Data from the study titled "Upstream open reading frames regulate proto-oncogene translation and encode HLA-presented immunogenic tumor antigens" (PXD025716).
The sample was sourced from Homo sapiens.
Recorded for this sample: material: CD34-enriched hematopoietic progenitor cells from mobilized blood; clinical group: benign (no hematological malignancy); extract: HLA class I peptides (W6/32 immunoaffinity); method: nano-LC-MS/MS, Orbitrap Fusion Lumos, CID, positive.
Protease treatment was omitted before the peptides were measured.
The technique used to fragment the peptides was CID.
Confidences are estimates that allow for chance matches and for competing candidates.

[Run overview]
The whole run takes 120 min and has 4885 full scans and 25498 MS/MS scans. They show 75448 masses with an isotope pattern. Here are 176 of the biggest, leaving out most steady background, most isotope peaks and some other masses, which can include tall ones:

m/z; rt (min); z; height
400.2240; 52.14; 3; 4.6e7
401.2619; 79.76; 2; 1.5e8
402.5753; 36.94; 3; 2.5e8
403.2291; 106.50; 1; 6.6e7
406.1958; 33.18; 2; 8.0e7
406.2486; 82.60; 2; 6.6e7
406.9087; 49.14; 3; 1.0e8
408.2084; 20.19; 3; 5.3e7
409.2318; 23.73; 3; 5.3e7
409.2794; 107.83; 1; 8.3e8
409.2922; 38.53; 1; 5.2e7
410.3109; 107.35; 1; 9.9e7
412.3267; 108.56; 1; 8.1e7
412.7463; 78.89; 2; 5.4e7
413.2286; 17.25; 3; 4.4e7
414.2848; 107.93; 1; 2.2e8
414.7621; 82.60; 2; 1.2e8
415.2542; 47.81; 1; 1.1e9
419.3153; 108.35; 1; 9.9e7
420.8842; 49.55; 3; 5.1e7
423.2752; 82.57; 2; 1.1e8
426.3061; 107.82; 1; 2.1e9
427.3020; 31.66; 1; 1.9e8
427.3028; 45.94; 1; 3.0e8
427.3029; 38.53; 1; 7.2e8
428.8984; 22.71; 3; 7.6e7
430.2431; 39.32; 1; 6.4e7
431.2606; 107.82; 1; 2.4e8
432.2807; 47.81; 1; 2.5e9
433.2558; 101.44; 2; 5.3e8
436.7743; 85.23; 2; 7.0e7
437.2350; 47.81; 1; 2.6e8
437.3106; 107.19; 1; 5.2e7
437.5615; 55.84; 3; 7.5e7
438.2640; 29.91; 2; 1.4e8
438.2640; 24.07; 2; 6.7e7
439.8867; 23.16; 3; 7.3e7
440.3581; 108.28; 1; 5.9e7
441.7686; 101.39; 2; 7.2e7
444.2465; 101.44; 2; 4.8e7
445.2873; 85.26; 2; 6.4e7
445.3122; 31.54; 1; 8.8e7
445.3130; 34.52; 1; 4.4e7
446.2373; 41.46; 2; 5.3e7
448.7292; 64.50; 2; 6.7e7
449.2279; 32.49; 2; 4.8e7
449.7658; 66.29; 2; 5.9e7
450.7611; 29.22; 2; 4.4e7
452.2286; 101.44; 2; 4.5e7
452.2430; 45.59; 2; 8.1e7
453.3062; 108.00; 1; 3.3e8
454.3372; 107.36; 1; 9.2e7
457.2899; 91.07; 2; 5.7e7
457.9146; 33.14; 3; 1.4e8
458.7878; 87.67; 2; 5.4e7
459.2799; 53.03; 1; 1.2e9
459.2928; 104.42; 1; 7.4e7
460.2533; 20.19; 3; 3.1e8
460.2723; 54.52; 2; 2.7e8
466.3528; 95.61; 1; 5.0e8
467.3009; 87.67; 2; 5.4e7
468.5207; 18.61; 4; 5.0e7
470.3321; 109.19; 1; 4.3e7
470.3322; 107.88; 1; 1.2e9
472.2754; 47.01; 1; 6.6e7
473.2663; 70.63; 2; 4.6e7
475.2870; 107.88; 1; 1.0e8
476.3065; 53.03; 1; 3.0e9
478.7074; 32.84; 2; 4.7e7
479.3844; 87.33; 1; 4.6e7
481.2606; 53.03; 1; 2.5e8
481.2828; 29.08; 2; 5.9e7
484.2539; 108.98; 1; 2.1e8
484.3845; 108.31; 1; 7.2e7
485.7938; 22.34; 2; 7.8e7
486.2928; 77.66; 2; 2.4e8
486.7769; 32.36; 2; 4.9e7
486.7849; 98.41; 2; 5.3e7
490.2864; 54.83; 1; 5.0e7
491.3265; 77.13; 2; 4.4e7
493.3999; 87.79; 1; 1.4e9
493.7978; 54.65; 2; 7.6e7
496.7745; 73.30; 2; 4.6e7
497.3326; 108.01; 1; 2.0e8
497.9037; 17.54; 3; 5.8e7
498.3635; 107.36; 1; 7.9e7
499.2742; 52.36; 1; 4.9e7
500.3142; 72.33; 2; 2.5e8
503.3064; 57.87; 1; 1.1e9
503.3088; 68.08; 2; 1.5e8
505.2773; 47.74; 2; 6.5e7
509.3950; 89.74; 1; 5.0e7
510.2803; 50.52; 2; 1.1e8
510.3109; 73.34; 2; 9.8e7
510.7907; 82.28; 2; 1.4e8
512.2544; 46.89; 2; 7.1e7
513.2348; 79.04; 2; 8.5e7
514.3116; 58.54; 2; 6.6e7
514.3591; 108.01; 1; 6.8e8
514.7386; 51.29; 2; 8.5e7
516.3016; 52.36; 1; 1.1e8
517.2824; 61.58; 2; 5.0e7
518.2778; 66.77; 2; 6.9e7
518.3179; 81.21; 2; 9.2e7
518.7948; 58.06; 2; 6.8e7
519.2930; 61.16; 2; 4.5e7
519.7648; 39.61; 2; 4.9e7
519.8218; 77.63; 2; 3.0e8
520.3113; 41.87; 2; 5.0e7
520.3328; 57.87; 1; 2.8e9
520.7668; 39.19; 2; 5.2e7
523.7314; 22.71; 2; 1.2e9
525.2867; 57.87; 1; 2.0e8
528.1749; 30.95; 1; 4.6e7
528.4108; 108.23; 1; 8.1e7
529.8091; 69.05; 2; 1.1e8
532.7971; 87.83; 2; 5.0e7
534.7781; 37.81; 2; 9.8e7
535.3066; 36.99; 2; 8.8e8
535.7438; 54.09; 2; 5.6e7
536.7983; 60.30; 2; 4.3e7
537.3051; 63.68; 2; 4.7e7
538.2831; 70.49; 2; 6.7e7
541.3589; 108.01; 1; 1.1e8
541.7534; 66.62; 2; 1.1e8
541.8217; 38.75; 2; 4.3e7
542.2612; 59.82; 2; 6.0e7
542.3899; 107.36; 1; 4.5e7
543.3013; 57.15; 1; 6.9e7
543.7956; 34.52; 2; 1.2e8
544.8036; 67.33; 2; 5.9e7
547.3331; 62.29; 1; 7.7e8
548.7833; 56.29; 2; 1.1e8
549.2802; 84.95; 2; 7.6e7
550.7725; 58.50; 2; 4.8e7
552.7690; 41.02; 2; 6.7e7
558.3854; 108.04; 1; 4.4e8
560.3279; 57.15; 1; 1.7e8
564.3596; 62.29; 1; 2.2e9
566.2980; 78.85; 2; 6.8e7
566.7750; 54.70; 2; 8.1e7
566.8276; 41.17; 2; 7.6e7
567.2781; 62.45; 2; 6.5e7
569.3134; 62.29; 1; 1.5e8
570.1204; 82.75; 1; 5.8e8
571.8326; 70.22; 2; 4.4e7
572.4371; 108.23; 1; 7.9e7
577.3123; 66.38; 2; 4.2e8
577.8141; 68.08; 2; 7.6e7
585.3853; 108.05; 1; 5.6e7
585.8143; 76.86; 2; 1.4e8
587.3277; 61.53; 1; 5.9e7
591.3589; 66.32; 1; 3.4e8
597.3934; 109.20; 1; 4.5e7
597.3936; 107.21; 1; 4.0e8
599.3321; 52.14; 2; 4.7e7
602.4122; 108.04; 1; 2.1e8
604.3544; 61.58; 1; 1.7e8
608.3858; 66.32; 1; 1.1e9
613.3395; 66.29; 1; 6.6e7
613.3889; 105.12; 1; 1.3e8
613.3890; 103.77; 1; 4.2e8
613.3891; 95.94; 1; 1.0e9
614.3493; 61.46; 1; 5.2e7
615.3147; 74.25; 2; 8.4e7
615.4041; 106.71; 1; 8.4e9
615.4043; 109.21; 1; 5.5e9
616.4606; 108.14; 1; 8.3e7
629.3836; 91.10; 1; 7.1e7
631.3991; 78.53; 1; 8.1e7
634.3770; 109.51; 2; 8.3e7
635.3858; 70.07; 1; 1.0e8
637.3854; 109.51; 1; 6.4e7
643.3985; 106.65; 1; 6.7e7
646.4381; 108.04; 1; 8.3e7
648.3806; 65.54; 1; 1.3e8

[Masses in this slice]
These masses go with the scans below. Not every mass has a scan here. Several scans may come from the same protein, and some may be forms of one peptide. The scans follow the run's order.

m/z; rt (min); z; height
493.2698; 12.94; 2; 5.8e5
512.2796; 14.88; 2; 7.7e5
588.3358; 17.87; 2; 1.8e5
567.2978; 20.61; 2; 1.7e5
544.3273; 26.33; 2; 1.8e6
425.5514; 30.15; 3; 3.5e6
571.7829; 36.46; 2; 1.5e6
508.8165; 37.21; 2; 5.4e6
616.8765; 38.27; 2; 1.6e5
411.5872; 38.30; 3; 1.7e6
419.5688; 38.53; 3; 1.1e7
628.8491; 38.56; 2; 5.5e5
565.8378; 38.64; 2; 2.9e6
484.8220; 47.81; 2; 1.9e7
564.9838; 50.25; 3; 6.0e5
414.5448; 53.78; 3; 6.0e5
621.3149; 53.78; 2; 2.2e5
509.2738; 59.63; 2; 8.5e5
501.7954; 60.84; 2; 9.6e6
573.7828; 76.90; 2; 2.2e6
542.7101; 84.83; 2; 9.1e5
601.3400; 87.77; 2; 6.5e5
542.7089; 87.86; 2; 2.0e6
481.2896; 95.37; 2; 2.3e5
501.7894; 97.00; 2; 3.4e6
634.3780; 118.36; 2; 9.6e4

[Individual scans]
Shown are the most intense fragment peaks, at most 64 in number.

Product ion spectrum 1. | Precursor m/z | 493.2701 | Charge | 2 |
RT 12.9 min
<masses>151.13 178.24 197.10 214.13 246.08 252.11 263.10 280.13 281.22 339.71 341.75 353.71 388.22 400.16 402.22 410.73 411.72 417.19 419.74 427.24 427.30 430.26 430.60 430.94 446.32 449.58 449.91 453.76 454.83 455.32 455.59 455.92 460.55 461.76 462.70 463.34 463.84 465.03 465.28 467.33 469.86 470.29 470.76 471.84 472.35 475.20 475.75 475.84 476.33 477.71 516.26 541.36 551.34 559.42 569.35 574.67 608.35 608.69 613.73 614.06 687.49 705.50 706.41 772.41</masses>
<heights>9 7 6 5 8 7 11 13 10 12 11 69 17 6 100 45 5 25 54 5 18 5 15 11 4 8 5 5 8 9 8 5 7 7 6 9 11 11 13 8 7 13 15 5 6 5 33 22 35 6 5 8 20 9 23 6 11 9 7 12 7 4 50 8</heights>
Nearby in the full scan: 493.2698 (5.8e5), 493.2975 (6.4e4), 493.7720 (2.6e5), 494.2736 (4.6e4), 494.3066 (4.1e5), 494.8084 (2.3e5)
Peaks accounted for: [(280.13, "y2 +NF"), (417.19, "y3 +H"), (516.26, "y4 +V"), (772.41, "y7 +AGK"), (214.13, "b2 +GR"), (470.29, "b5 +AGK"), (569.35, "b6 +V"), (706.41, "b7 +H"), (353.71, "b7²⁺"), (410.73, "b8²⁺ +N"), (263.10, "y2-NH3"), (400.16, "y3-NH3"), (197.10, "b2-NH3"), (551.34, "b6-H2O"), (402.22, "b8-NH3²⁺"), (541.36, "a6"), (252.11, "int. HN")]
First choice: GRAGKVHNF (confidence 99%)
From: Cytosolic phospholipase A2 (PLA2G4A, P47712)

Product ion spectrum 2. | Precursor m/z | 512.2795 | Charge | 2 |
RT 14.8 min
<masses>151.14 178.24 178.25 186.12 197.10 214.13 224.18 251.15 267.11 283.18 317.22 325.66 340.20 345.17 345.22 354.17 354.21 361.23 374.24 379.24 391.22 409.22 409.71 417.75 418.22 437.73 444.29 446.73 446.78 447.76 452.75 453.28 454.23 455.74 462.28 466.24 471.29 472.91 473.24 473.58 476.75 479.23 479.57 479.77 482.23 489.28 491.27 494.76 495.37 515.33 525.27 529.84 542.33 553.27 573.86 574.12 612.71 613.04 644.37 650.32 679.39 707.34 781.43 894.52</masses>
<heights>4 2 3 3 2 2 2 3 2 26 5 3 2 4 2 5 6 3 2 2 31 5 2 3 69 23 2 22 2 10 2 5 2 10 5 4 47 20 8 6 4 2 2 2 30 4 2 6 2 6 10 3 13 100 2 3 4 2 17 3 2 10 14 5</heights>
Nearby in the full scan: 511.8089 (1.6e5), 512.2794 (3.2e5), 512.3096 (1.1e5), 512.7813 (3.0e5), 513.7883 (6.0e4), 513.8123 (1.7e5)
Peaks accounted for: [(317.22, "y3 +KGL"), (374.24, "y4 +G"), (471.29, "y5 +P"), (542.33, "y6 +A"), (679.39, "y7 +H"), (340.20, "y7²⁺"), (214.13, "b2 +GR"), (345.17, "b3 +M"), (482.23, "b4 +H"), (553.27, "b5 +A"), (650.32, "b6 +P"), (325.66, "b6²⁺"), (707.34, "b7 +G"), (354.17, "b7²⁺"), (418.22, "b8²⁺ +K"), (446.73, "b9²⁺ +G"), (197.10, "b2-NH3"), (409.22, "b8-H2O²⁺"), (409.71, "b8-NH3²⁺"), (437.73, "b9-H2O²⁺"), (454.23, "a4"), (525.27, "a5"), (186.12, "int. GK"), (283.18, "int. PGK"), (354.21, "int. APGK")]
First choice: GRMHAPGKGL (confidence 99%)
From: Small ribosomal subunit protein uS15 (RPS13, P62277)

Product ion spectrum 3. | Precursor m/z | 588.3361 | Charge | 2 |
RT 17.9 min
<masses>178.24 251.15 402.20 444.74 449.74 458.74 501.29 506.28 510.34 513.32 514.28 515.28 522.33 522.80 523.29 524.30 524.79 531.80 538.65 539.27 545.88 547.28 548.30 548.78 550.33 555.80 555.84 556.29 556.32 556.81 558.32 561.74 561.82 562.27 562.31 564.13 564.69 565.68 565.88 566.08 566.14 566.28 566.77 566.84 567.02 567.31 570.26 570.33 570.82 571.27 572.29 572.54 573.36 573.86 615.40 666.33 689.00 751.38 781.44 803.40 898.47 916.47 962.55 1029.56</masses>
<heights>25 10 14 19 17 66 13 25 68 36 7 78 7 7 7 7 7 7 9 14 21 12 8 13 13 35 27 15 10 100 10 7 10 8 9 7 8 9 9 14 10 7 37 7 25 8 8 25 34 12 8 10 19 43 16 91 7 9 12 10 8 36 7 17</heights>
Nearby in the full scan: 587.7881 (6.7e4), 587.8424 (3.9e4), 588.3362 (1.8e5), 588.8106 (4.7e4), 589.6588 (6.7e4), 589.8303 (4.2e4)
Peaks accounted for: [(510.34, "y4"), (962.55, "y8"), (666.33, "b6"), (803.40, "b7 +H"), (402.20, "b7²⁺"), (916.47, "b8 +L"), (458.74, "b8²⁺"), (1029.56, "b9 +L"), (515.28, "b9²⁺"), (898.47, "b8-H2O"), (449.74, "b8-H2O²⁺"), (506.28, "b9-H2O²⁺")]
First choice: GRHSLDHLLK (confidence 98%)
From: Exosome complex component 10 (EXOSC10, Q01780)

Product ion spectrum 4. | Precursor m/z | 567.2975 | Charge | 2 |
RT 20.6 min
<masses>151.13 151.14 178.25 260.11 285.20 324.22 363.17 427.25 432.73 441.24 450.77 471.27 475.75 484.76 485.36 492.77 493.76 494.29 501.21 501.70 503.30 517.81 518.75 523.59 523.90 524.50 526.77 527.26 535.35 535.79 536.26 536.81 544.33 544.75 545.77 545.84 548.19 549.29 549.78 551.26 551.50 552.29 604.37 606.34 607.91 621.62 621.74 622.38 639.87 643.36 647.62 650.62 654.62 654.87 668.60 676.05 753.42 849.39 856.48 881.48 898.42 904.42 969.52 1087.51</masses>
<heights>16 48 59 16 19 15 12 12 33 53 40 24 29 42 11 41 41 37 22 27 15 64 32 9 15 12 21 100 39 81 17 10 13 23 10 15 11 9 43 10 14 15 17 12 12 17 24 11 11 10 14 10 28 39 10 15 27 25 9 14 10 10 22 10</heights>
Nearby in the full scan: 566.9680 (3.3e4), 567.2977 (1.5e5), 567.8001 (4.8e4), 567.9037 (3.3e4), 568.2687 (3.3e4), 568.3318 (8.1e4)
Peaks accounted for: [(849.39, "y7"), (285.20, "b2 +KR"), (535.35, "b4 +HL"), (622.38, "b5 +S"), (753.42, "b6 +M"), (881.48, "b7 +Q"), (441.24, "b7²⁺"), (484.76, "b8²⁺ +S"), (363.17, "y3-H2O"), (604.37, "b5-H2O"), (432.73, "b7-NH3²⁺"), (475.75, "b8-H2O²⁺")]
First choice: KRHLSMQSF (confidence 99%)
From: Ninein (NIN, Q8N4C6)

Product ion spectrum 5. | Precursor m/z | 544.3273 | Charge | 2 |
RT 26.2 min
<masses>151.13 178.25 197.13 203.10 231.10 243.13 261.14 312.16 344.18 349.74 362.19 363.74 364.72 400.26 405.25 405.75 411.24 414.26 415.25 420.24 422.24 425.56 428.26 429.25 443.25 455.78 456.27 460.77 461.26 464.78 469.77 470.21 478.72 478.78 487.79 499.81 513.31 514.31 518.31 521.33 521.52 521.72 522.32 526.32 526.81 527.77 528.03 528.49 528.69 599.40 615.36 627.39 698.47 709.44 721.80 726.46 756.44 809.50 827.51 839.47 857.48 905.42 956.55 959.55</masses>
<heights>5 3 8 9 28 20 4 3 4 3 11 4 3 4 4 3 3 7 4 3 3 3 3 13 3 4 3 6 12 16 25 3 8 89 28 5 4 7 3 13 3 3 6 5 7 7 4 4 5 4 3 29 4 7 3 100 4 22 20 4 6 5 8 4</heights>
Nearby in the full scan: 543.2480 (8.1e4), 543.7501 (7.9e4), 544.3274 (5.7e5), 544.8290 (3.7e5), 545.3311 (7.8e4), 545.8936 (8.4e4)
Peaks accounted for: [(261.14, "y2 +EI"), (362.19, "y3 +T"), (461.26, "y4 +V"), (959.55, "y8"), (514.31, "b4"), (627.39, "b5 +I"), (726.46, "b6 +V"), (363.74, "b6²⁺"), (827.51, "b7 +T"), (414.26, "b7²⁺"), (956.55, "b8 +E"), (478.78, "b8²⁺"), (243.13, "y2-H2O"), (344.18, "y3-H2O"), (443.25, "y4-H2O"), (709.44, "b6-NH3"), (809.50, "b7-H2O"), (405.25, "b7-H2O²⁺"), (405.75, "b7-NH3²⁺"), (469.77, "b8-H2O²⁺"), (599.40, "a5"), (698.47, "a6"), (203.10, "int. TE-CO"), (231.10, "int. TE")]
First choice: KRTQIVTEI (confidence 99%)
From: Condensin complex subunit 3 (NCAPG, Q9BPX3)

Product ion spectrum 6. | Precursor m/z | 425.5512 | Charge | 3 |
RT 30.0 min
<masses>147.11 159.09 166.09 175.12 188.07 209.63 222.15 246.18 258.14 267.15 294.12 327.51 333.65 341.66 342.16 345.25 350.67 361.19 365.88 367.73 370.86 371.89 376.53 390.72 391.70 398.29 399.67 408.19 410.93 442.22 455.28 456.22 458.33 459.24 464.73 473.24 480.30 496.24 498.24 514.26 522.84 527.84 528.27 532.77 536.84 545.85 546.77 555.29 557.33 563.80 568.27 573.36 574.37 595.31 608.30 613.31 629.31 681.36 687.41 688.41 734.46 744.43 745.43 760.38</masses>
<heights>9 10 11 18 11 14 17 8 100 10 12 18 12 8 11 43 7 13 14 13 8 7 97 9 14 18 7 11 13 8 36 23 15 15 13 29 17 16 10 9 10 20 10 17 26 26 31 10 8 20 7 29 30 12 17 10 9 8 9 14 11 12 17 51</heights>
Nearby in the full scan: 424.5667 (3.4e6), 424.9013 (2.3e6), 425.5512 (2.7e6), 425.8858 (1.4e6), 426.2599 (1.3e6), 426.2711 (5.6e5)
Peaks accounted for: [(166.09, "y1 +F"), (760.38, "y6"), (258.14, "b4²⁺"), (555.29, "b9²⁺"), (498.24, "b4-NH3"), (391.70, "b7-NH3²⁺"), (473.24, "b8-NH3²⁺"), (546.77, "b9-NH3²⁺")]
First choice: RRSDAGRYFF (confidence 60%)
From: Sialic acid-binding Ig-like lectin 9 (SIGLEC9, Q9Y336), if the peptide is right
Another precursor seems to contribute: GRWQGNDIVVK, charge 3, m/z 424.57; its peaks: y1 147.11, y2 246.18, y3 345.25, y4 458.33, b4 528.27, y5 573.36, y6 687.41, y7 744.43

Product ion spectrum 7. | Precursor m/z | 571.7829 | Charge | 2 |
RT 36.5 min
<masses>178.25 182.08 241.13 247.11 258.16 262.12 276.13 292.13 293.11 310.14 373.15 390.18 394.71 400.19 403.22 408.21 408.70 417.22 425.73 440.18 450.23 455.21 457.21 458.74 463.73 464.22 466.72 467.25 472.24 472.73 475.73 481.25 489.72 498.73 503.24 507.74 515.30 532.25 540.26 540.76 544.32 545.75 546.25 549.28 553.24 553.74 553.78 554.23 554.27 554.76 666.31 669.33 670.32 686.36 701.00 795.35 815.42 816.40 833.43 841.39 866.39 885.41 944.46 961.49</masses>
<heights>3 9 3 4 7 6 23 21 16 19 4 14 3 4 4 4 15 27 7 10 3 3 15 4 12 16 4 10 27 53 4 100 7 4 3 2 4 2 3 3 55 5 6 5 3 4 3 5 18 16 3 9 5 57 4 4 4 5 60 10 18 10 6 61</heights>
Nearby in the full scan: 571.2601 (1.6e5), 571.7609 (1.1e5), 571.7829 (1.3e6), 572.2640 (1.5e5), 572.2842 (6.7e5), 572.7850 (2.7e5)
Peaks accounted for: [(182.08, "y1 +Y"), (310.14, "y2 +Q"), (457.21, "y3 +F"), (670.32, "y5 +VN"), (885.41, "y7 +TN"), (258.16, "b2 +TR"), (686.36, "b6"), (833.43, "b7 +F"), (417.22, "b7²⁺"), (961.49, "b8 +Q"), (481.25, "b8²⁺"), (292.13, "y2-H2O"), (293.11, "y2-NH3"), (440.18, "y3-NH3"), (553.24, "y4-H2O"), (554.23, "y4-NH3"), (241.13, "b2-NH3"), (669.33, "b6-NH3"), (815.42, "b7-H2O"), (816.40, "b7-NH3"), (408.21, "b7-H2O²⁺"), (408.70, "b7-NH3²⁺"), (944.46, "b8-NH3"), (472.24, "b8-H2O²⁺"), (472.73, "b8-NH3²⁺"), (262.12, "int. NF"), (276.13, "int. FQ"), (390.18, "int. NFQ")]
First choice: TRTNVNFQY (confidence 99%)
From: Glycerol-3-phosphate acyltransferase 3 (GPAT3, Q53EU6)

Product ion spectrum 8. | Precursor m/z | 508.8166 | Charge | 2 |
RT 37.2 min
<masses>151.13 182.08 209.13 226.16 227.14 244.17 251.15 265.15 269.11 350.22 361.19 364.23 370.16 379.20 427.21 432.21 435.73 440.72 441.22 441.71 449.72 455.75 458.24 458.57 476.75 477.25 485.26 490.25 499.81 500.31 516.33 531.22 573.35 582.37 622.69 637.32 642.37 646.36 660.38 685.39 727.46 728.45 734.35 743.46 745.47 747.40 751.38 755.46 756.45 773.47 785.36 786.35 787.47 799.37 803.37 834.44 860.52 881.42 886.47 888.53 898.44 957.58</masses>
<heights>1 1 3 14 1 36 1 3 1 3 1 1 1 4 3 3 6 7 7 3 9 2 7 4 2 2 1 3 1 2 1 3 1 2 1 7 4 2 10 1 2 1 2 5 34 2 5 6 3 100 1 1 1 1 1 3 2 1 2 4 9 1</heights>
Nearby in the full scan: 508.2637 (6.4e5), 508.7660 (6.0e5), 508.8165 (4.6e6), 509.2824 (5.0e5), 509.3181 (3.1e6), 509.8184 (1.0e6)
Peaks accounted for: [(244.17, "y2 +PK"), (860.52, "y8"), (516.33, "b4"), (573.35, "b5 +G"), (660.38, "b6 +S"), (773.47, "b7 +I"), (226.16, "y2-H2O"), (227.14, "y2-NH3"), (642.37, "b6-H2O"), (755.46, "b7-H2O"), (756.45, "b7-NH3"), (745.47, "a7"), (499.81, "p-H2O²⁺"), (500.31, "p-NH3²⁺")]
First choice: RLFVGSIPK (confidence 99%)
From: Heterogeneous nuclear ribonucleoprotein Q (SYNCRIP, O60506) (or a close relative)

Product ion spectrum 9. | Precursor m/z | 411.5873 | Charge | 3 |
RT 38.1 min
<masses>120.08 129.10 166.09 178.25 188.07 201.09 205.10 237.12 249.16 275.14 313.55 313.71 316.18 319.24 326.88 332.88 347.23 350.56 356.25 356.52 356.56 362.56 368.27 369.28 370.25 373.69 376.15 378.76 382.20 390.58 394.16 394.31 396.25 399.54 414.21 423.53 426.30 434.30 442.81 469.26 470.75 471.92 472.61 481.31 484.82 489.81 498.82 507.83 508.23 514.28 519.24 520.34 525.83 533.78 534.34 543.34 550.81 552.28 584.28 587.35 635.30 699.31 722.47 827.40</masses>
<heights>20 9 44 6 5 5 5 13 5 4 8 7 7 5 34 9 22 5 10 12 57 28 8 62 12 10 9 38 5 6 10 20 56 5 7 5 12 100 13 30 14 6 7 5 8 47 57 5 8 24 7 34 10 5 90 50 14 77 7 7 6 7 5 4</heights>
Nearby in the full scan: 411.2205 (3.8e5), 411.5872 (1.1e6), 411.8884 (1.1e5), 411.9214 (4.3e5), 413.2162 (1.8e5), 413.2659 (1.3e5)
Peaks accounted for: [(166.09, "y1 +F"), (237.12, "y2 +A"), (313.71, "b5²⁺"), (370.25, "b6²⁺ +I"), (434.30, "b7²⁺ +K"), (498.82, "b8²⁺ +E"), (534.34, "b9²⁺ +A"), (722.47, "b6-NH3"), (489.81, "b8-H2O²⁺"), (525.83, "b9-NH3²⁺"), (120.08, "imm. F")]
First choice: RRLLSIKEAF (confidence 99%)
From: Condensin complex subunit 3 (NCAPG, Q9BPX3)
Another precursor seems to contribute: KYIKDDFRF, charge 3, m/z 411.22; its peaks: y3 469.26, y4 584.28, y5 699.31, y6 827.40

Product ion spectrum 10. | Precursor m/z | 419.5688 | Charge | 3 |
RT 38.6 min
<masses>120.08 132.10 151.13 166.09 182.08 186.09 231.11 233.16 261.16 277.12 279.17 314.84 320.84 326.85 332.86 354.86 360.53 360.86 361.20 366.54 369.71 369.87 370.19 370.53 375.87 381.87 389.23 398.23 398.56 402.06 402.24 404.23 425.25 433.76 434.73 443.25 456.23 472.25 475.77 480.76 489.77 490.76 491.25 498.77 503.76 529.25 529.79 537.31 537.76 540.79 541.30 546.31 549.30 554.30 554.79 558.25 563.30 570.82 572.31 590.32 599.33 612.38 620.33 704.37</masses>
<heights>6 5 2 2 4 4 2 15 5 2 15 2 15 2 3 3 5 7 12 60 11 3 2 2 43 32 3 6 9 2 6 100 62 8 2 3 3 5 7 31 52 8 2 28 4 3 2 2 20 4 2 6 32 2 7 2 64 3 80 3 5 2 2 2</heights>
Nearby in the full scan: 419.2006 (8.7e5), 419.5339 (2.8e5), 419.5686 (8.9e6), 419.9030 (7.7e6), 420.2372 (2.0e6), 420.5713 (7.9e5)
Peaks accounted for: [(132.10, "y1 +L"), (279.17, "y2 +F"), (361.20, "b5²⁺"), (425.25, "b6²⁺ +K"), (489.77, "b7²⁺ +E"), (563.30, "b8²⁺ +F"), (261.16, "y2-H2O"), (443.25, "b3-NH3"), (590.32, "b4-NH3"), (704.37, "b5-NH3"), (480.76, "b7-H2O²⁺"), (554.30, "b8-H2O²⁺"), (554.79, "b8-NH3²⁺"), (120.08, "imm. F")]
First choice: RRFFNKEFL (confidence 99%)
From: Cytosolic phospholipase A2 (PLA2G4A, P47712)

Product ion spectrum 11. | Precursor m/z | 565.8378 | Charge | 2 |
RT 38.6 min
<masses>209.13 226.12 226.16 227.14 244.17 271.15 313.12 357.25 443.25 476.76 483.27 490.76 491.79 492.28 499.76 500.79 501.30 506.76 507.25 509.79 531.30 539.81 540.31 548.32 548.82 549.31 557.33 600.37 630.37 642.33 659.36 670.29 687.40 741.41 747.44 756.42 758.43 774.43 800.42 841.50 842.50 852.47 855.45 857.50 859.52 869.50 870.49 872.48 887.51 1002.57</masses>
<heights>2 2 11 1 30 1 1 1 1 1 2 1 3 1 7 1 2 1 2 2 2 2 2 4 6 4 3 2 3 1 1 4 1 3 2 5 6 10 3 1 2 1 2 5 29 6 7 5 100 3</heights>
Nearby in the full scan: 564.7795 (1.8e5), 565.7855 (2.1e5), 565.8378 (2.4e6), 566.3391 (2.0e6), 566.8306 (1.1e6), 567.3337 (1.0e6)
Against scan 8, this peptide measures about 114.04 Da heavier. Recurring here: scan 8's y2. Moved by the same mass: that scan's b4 to 630.37 (b5 here), b5 to 687.40 (b6 here), b6 to 774.43 (b7 here), b7 to 887.51 (b8 here).
Peaks accounted for: [(244.17, "y2 +PK"), (357.25, "y3 +I"), (501.30, "y5 +GS"), (600.37, "y6 +V"), (747.44, "y7 +F"), (271.15, "b2 +NR"), (531.30, "b4 +LF"), (630.37, "b5 +V"), (687.40, "b6 +G"), (774.43, "b7 +S"), (887.51, "b8 +I"), (226.16, "y2-H2O"), (227.14, "y2-NH3"), (756.42, "b7-H2O"), (869.50, "b8-H2O"), (870.49, "b8-NH3"), (859.52, "a8"), (557.33, "p-NH3²⁺")]
First choice: NRLFVGSIPK (confidence 99%)
From: Heterogeneous nuclear ribonucleoprotein Q (SYNCRIP, O60506) (or a close relative)

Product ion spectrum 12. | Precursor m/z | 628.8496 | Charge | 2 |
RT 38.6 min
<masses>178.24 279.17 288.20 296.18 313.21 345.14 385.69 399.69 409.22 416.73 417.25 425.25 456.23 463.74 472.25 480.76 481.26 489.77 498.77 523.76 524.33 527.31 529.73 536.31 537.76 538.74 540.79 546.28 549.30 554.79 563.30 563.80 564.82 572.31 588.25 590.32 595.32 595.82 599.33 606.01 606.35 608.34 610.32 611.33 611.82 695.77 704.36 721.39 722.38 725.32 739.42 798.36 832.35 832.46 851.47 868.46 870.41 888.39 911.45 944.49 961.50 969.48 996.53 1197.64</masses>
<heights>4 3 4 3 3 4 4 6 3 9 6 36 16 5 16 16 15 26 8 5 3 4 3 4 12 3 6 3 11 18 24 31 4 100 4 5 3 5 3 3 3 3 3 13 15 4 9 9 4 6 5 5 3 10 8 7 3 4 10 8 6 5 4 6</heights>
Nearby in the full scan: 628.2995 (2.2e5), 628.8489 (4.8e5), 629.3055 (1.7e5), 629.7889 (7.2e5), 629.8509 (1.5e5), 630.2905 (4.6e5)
Same neutral mass as scan 10, at another charge and at about the same time. The peaks in common include scan 10's b6²⁺, b7²⁺, b8²⁺ and y2.
Peaks accounted for: [(279.17, "y2 +FL"), (536.31, "y4 +KE"), (944.49, "y7 +FFN"), (313.21, "b2 +RR"), (721.39, "b5 +FFN"), (425.25, "b6²⁺ +K"), (489.77, "b7²⁺ +E"), (563.30, "b8²⁺ +F"), (296.18, "b2-NH3"), (590.32, "b4-NH3"), (704.36, "b5-NH3"), (832.46, "b6-NH3"), (416.73, "b6-NH3²⁺"), (961.50, "b7-NH3"), (480.76, "b7-H2O²⁺"), (481.26, "b7-NH3²⁺"), (554.79, "b8-NH3²⁺"), (563.80, "b8²⁺ iso1")]
First choice: RRFFNKEFL (confidence 99%)
From: Cytosolic phospholipase A2 (PLA2G4A, P47712)

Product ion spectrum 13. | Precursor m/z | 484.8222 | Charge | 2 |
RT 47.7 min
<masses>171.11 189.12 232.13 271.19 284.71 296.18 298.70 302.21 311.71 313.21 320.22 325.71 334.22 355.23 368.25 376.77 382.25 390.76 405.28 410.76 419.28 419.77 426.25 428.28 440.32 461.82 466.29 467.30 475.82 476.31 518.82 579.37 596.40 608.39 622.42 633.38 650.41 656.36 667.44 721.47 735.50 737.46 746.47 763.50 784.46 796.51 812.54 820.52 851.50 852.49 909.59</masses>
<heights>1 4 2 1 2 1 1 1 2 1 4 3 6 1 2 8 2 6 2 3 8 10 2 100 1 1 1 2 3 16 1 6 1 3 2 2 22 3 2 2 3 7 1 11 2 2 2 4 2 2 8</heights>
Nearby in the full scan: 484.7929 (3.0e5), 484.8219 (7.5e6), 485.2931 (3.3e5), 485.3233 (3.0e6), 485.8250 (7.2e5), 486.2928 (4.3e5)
Peaks accounted for: [(189.12, "y2 +GL"), (302.21, "y3 +L"), (812.54, "y8"), (313.21, "b2 +RR"), (596.40, "b5 +LGL"), (298.70, "b5²⁺"), (667.44, "b6 +A"), (334.22, "b6²⁺"), (390.76, "b7²⁺ +L"), (419.28, "b8²⁺ +G"), (171.11, "y2-H2O"), (355.23, "y4-H2O"), (296.18, "b2-NH3"), (466.29, "b4-NH3"), (579.37, "b5-NH3"), (650.41, "b6-NH3"), (325.71, "b6-NH3²⁺"), (763.50, "b7-NH3"), (382.25, "b7-NH3²⁺"), (820.52, "b8-NH3"), (410.76, "b8-NH3²⁺"), (475.82, "p-H2O²⁺"), (476.31, "p-NH3²⁺")]
First choice: RRLGLALGL (confidence 99%)
From: Reticulocalbin-1 (RCN1, Q15293)
Another precursor seems to contribute: ALKPDLVNV, charge 2, m/z 484.79; its peaks: y2 232.13, y6 656.36, b7 737.46, y7 784.46, b8 851.50

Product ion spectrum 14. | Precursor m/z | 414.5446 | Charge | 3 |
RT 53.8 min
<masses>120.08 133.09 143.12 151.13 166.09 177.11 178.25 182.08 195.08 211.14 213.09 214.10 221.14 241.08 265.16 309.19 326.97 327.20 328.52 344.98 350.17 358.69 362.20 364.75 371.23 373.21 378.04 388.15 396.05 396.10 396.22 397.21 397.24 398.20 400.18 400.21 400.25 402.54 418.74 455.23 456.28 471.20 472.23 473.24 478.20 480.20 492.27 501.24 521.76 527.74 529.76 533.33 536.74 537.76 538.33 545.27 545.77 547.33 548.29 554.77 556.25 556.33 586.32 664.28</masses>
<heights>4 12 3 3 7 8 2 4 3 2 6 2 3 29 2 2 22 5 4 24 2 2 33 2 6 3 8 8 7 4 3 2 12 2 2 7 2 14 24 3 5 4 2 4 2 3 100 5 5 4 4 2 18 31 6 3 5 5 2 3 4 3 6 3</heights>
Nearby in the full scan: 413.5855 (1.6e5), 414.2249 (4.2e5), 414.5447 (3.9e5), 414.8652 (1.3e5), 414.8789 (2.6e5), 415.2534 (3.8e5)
Peaks accounted for: [(182.08, "y1 +Y"), (586.32, "y4 +YLK"), (362.20, "y5²⁺ +H"), (418.74, "y6²⁺ +I"), (492.27, "y7²⁺ +F"), (328.52, "y7³⁺"), (241.08, "b2-H2O"), (388.15, "b3-H2O"), (501.24, "b4-H2O"), (120.08, "imm. F")]
First choice: EEFIHYLKY (confidence 98%)
From: Condensin complex subunit 3 (NCAPG, Q9BPX3)

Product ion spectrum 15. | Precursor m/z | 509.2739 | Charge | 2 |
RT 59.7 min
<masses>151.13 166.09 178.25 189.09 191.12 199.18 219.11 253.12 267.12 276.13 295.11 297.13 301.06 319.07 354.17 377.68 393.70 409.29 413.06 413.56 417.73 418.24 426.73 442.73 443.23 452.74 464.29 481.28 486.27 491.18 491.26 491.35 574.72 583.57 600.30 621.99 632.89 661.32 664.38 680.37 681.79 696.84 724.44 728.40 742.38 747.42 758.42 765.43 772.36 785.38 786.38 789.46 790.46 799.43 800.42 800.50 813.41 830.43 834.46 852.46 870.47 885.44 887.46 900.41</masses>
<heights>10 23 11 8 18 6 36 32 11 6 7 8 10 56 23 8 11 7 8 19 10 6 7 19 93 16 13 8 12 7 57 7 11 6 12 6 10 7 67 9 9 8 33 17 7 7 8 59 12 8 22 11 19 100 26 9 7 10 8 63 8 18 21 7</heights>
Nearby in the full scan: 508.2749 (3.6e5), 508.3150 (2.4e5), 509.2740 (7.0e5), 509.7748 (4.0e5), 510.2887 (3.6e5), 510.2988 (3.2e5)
Peaks accounted for: [(166.09, "y1 +F"), (253.12, "y2 +S"), (354.17, "y3 +T"), (600.30, "y5 +FV"), (728.40, "y6 +K"), (799.43, "y7 +A"), (870.47, "y8 +A"), (219.11, "b2 +FA"), (418.24, "b4 +AK"), (664.38, "b6 +FV"), (765.43, "b7 +T"), (852.46, "b8 +S"), (426.73, "b8²⁺"), (747.42, "b7-H2O"), (834.46, "b8-H2O"), (417.73, "b8-H2O²⁺"), (191.12, "a2"), (189.09, "int. TS")]
First choice: FAAKFVTSF (confidence 99%)
From: Condensin complex subunit 3 (NCAPG, Q9BPX3)

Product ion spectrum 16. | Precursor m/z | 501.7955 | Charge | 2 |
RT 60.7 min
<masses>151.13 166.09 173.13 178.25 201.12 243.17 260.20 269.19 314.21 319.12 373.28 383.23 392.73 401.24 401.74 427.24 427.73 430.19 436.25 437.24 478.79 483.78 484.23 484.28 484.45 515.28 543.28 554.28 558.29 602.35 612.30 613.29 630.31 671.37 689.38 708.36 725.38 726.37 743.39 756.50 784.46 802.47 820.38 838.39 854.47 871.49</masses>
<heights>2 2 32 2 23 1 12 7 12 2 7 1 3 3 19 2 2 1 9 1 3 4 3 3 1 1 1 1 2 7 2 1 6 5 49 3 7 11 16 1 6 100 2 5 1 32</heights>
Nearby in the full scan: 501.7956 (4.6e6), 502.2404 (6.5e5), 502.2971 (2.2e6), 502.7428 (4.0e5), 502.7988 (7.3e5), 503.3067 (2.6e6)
Peaks accounted for: [(260.20, "y2 +KL"), (373.28, "y3 +L"), (602.35, "y5 +ND"), (689.38, "y6 +S"), (802.47, "y7 +L"), (401.74, "y7²⁺"), (201.12, "b2 +SL"), (314.21, "b3 +L"), (401.24, "b4 +S"), (515.28, "b5 +N"), (630.31, "b6 +D"), (743.39, "b7 +L"), (871.49, "b8 +K"), (436.25, "b8²⁺"), (243.17, "y2-NH3"), (671.37, "y6-H2O"), (784.46, "y7-H2O"), (392.73, "y7-H2O²⁺"), (383.23, "b4-H2O"), (612.30, "b6-H2O"), (613.29, "b6-NH3"), (725.38, "b7-H2O"), (726.37, "b7-NH3"), (854.47, "b8-NH3"), (427.24, "b8-H2O²⁺"), (427.73, "b8-NH3²⁺"), (173.13, "a2"), (430.19, "int. LSND")]
First choice: SLLSNDLKL (confidence 99%)
From: Gamma-interferon-inducible protein 16 (IFI16, Q16666) (or a close relative)

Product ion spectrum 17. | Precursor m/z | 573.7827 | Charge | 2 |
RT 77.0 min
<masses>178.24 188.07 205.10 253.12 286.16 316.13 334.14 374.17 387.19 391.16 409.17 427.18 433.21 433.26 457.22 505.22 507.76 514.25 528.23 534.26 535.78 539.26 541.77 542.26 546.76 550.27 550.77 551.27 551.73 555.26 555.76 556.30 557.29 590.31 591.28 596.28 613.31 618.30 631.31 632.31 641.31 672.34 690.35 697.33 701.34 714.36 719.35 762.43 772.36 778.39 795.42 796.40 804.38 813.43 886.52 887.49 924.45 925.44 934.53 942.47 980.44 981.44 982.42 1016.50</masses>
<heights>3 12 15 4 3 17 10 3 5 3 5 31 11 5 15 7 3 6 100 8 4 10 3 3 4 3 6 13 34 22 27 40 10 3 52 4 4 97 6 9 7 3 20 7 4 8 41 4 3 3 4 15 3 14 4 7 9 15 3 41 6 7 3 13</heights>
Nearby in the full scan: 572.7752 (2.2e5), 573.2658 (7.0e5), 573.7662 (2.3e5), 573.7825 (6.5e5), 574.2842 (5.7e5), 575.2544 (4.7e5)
Peaks accounted for: [(205.10, "y1 +W"), (334.14, "y2 +E"), (433.21, "y3 +V"), (534.26, "y4 +T"), (591.28, "y5 +G"), (690.35, "y6 +V"), (804.38, "y7 +N"), (286.16, "b2 +VW"), (457.22, "b4 +GN"), (613.31, "b6 +VG"), (714.36, "b7 +T"), (813.43, "b8 +V"), (942.47, "b9 +E"), (316.13, "y2-H2O"), (672.34, "y6-H2O"), (539.26, "b5-NH3"), (596.28, "b6-NH3"), (697.33, "b7-NH3"), (795.42, "b8-H2O"), (796.40, "b8-NH3"), (924.45, "b9-H2O"), (925.44, "b9-NH3"), (387.19, "int. GTVE")]
First choice: VWGNVGTVEW (confidence 99%)
From: Heterogeneous nuclear ribonucleoprotein Q (SYNCRIP, O60506)

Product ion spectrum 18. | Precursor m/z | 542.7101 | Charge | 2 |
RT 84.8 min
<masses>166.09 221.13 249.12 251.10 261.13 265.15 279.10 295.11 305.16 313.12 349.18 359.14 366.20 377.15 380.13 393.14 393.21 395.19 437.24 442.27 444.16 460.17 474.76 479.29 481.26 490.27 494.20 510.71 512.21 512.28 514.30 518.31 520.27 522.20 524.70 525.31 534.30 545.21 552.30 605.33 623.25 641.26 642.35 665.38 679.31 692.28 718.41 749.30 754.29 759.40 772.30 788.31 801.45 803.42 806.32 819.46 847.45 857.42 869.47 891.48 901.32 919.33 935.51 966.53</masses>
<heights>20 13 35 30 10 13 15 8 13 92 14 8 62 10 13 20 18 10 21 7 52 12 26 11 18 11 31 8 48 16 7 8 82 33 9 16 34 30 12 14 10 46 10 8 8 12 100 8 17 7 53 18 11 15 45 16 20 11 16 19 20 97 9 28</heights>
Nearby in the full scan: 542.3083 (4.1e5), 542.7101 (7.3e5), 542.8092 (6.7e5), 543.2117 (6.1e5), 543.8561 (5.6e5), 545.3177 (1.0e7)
Peaks accounted for: [(166.09, "y1 +F"), (313.12, "y2 +M(+15.99)"), (444.16, "y3 +M"), (545.21, "y4 +T"), (692.28, "y5 +F"), (749.30, "y6 +G"), (806.32, "y7 +G"), (279.10, "b2 +DY"), (393.14, "b4 +GG"), (641.26, "b6 +FT"), (772.30, "b7 +M"), (919.33, "b8 +M(+15.99)"), (249.12, "y2-CH4SO"), (295.11, "y2-H2O"), (788.31, "y7-H2O"), (522.20, "b5-H2O"), (623.25, "b6-H2O"), (754.29, "b7-H2O"), (901.32, "b8-H2O"), (251.10, "a2"), (510.71, "p-CH4SO²⁺"), (380.13, "int. TMM(+15.99)")]
First choice: DYGGFTMM(+15.99)F (confidence 99%)
From: Heterogeneous nuclear ribonucleoprotein K (HNRNPK, P61978)

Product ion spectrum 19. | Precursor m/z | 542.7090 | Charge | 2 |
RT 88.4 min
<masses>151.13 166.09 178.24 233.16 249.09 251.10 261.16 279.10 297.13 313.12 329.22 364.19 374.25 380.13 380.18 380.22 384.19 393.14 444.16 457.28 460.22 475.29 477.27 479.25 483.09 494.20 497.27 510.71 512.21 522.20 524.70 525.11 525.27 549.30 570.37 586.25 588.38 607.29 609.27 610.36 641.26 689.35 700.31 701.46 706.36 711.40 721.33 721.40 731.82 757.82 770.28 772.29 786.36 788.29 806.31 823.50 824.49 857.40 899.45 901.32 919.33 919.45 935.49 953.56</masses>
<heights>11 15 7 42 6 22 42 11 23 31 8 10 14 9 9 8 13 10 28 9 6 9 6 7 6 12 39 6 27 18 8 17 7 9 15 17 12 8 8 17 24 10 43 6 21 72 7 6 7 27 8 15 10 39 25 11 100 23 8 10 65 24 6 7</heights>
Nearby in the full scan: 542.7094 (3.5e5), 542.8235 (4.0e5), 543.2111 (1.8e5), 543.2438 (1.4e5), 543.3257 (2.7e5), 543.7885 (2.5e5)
The same precursor as scan 18, but 4 min later. A modification may sit on another residue here, which would move the fragments between the two sites. Shared peaks include scan 18's b2, b4, b6, b8, y1, y3 and y7.
Peaks accounted for: [(166.09, "y1 +F"), (297.13, "y2 +M"), (444.16, "y3 +M(+15.99)"), (806.31, "y7"), (279.10, "b2 +DY"), (393.14, "b4 +GG"), (641.26, "b6 +FT"), (788.29, "b7 +M(+15.99)"), (919.33, "b8 +M"), (522.20, "b5-H2O"), (770.28, "b7-H2O"), (901.32, "b8-H2O"), (251.10, "a2"), (510.71, "p-CH4SO²⁺"), (380.13, "int. TM(+15.99)M")]
First choice: DYGGFTM(+15.99)MF (confidence 90%); else DYGGFTMM(+15.99)F (confidence 10%)
The peaks do not settle the modification site.
From: Heterogeneous nuclear ribonucleoprotein K (HNRNPK, P61978)
Another precursor seems to contribute: FLITILDHL, charge 2, m/z 542.82; its peaks: b2 261.16, b3 374.25, y3 384.19, b4 475.29, y4 497.27, b5 588.38, y5 610.36, b6 701.46, y6 711.40, y7 824.49

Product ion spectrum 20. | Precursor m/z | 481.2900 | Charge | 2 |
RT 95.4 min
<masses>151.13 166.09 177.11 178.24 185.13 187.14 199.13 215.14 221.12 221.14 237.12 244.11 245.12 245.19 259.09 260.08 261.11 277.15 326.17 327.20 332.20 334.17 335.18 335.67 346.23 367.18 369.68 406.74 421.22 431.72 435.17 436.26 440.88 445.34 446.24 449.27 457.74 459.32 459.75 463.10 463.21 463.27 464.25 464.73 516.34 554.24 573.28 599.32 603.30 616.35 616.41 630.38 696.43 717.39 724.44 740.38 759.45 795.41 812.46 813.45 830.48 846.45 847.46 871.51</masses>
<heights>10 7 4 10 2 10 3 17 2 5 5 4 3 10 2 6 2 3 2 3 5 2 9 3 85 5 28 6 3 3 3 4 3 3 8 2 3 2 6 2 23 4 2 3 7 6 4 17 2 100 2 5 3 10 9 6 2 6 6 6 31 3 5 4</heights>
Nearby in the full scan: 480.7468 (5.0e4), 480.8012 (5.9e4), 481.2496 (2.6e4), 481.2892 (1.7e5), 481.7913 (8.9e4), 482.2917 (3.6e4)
Peaks accounted for: [(245.19, "y2 +LL"), (346.23, "y3 +T"), (459.32, "y4 +L"), (516.34, "y5 +G"), (630.38, "y6 +N"), (185.13, "b2 +AL"), (332.20, "b3 +F"), (446.24, "b4 +N"), (616.35, "b6 +GL"), (717.39, "b7 +T"), (830.48, "b8 +L"), (759.45, "y7-H2O"), (599.32, "b6-NH3"), (812.46, "b8-H2O"), (813.45, "b8-NH3"), (187.14, "int. LT-CO"), (215.14, "int. LT")]
First choice: ALFNGLTLL (confidence 85%); else AIFNGLTLL (confidence 10%)
Leucine and isoleucine cannot be told apart here.
From: Reticulon-4 (RTN4, Q9NQC3) (or a close relative)

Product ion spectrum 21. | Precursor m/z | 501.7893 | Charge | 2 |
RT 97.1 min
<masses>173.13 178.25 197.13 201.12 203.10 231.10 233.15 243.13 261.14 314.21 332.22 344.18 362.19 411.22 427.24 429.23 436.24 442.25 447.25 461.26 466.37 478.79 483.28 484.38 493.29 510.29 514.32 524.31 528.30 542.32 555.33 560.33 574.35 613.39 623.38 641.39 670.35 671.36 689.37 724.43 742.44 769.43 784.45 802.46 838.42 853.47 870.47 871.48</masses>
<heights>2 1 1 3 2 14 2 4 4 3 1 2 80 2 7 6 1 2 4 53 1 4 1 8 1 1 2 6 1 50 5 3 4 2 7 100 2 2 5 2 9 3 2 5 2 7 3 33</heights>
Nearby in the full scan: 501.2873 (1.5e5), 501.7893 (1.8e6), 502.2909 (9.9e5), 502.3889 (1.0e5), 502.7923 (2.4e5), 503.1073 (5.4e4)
Peaks accounted for: [(261.14, "y2 +EI"), (362.19, "y3 +T"), (461.26, "y4 +V"), (574.35, "y5 +I"), (689.37, "y6 +D"), (802.46, "y7 +I"), (201.12, "b2 +SL"), (314.21, "b3 +I"), (429.23, "b4 +D"), (542.32, "b5 +I"), (641.39, "b6 +V"), (742.44, "b7 +T"), (871.48, "b8 +E"), (243.13, "y2-H2O"), (344.18, "y3-H2O"), (671.36, "y6-H2O"), (784.45, "y7-H2O"), (411.22, "b4-H2O"), (524.31, "b5-H2O"), (623.38, "b6-H2O"), (724.43, "b7-H2O"), (853.47, "b8-H2O"), (173.13, "a2"), (514.32, "a5"), (613.39, "a6"), (203.10, "int. TE-CO"), (231.10, "int. TE")]
First choice: SLIDIVTEI (confidence 99%)
From: Inositol hexakisphosphate kinase 2 (IP6K2, Q9UHH9)
Another precursor seems to contribute: ALAWLDVTL, charge 2, m/z 501.29; its peaks: y2 233.15, y3 332.22, b4 442.25, y4 447.25, b5 555.33, y5 560.33, b6 670.35, b7 769.43, b8 870.47

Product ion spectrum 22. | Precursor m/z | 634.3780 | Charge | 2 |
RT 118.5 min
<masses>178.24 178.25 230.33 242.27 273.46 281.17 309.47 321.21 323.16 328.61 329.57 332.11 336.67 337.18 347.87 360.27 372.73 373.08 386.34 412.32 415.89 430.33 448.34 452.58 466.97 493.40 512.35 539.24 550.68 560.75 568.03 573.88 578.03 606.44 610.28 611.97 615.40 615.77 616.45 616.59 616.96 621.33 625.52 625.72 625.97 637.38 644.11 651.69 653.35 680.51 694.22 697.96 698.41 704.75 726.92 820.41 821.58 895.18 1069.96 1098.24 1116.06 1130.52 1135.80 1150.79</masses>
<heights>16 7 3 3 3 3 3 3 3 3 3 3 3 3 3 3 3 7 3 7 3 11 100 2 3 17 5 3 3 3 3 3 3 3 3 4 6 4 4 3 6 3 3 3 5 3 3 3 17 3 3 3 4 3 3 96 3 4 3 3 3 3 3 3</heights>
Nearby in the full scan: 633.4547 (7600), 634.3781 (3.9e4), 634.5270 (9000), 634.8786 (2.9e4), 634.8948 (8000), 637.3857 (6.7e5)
Peaks accounted for: no assignments
First choice: no peptide assigned

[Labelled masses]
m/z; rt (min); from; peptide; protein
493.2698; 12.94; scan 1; GRAGKVHNF; PLA2G4A
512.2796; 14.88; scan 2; GRMHAPGKGL; RPS13
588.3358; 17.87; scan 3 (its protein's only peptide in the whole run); GRHSLDHLLK; EXOSC10 (rests on one peptide)
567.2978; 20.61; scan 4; KRHLSMQSF; NIN
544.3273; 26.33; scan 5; KRTQIVTEI; NCAPG
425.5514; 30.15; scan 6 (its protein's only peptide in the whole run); RRSDAGRYFF (uncertain); SIGLEC9, if the peptide is right (rests on one peptide)
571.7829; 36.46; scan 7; TRTNVNFQY; GPAT3
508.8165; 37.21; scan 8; RLFVGSIPK; SYNCRIP (or a close relative)
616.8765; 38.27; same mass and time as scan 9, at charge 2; RRLLSIKEAF; NCAPG
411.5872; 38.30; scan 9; RRLLSIKEAF; NCAPG
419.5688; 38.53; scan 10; RRFFNKEFL; PLA2G4A
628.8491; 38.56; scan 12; RRFFNKEFL; PLA2G4A
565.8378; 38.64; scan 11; NRLFVGSIPK; SYNCRIP (or a close relative)
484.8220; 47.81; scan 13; RRLGLALGL; RCN1
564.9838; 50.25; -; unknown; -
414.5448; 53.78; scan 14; EEFIHYLKY; NCAPG
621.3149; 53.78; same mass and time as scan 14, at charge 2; EEFIHYLKY; NCAPG
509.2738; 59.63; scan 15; FAAKFVTSF; NCAPG
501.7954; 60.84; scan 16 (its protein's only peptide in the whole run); SLLSNDLKL; IFI16 (or a close relative) (rests on one peptide)
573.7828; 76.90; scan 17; VWGNVGTVEW; SYNCRIP
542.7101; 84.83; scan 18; DYGGFTMM(+15.99)F; HNRNPK
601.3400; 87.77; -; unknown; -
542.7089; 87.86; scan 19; DYGGFTM(+15.99)MF (site uncertain); HNRNPK
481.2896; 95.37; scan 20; ALFNGLTLL; RTN4 (or a close relative)
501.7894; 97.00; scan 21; SLIDIVTEI; IP6K2
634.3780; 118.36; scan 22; unknown; -

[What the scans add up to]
- Scans 1, 10 and 12: 2 peptides of Cytosolic phospholipase A2 (PLA2G4A, P47712). These scans cover residues 484-492 and 736-744 of its 749 residues.
- Scans 5, 9, 14 and 15: 4 peptides of Condensin complex subunit 3 (NCAPG, Q9BPX3). These scans cover residues 5-14, 46-54, 71-79 and 457-465 of its 1015 residues.
- Scans 8, 11 and 17: 3 peptides of Heterogeneous nuclear ribonucleoprotein Q (SYNCRIP, O60506). These scans cover residues 243-252 and 313-322 of its 623 residues. 2 of the peptides could also come from a close relative.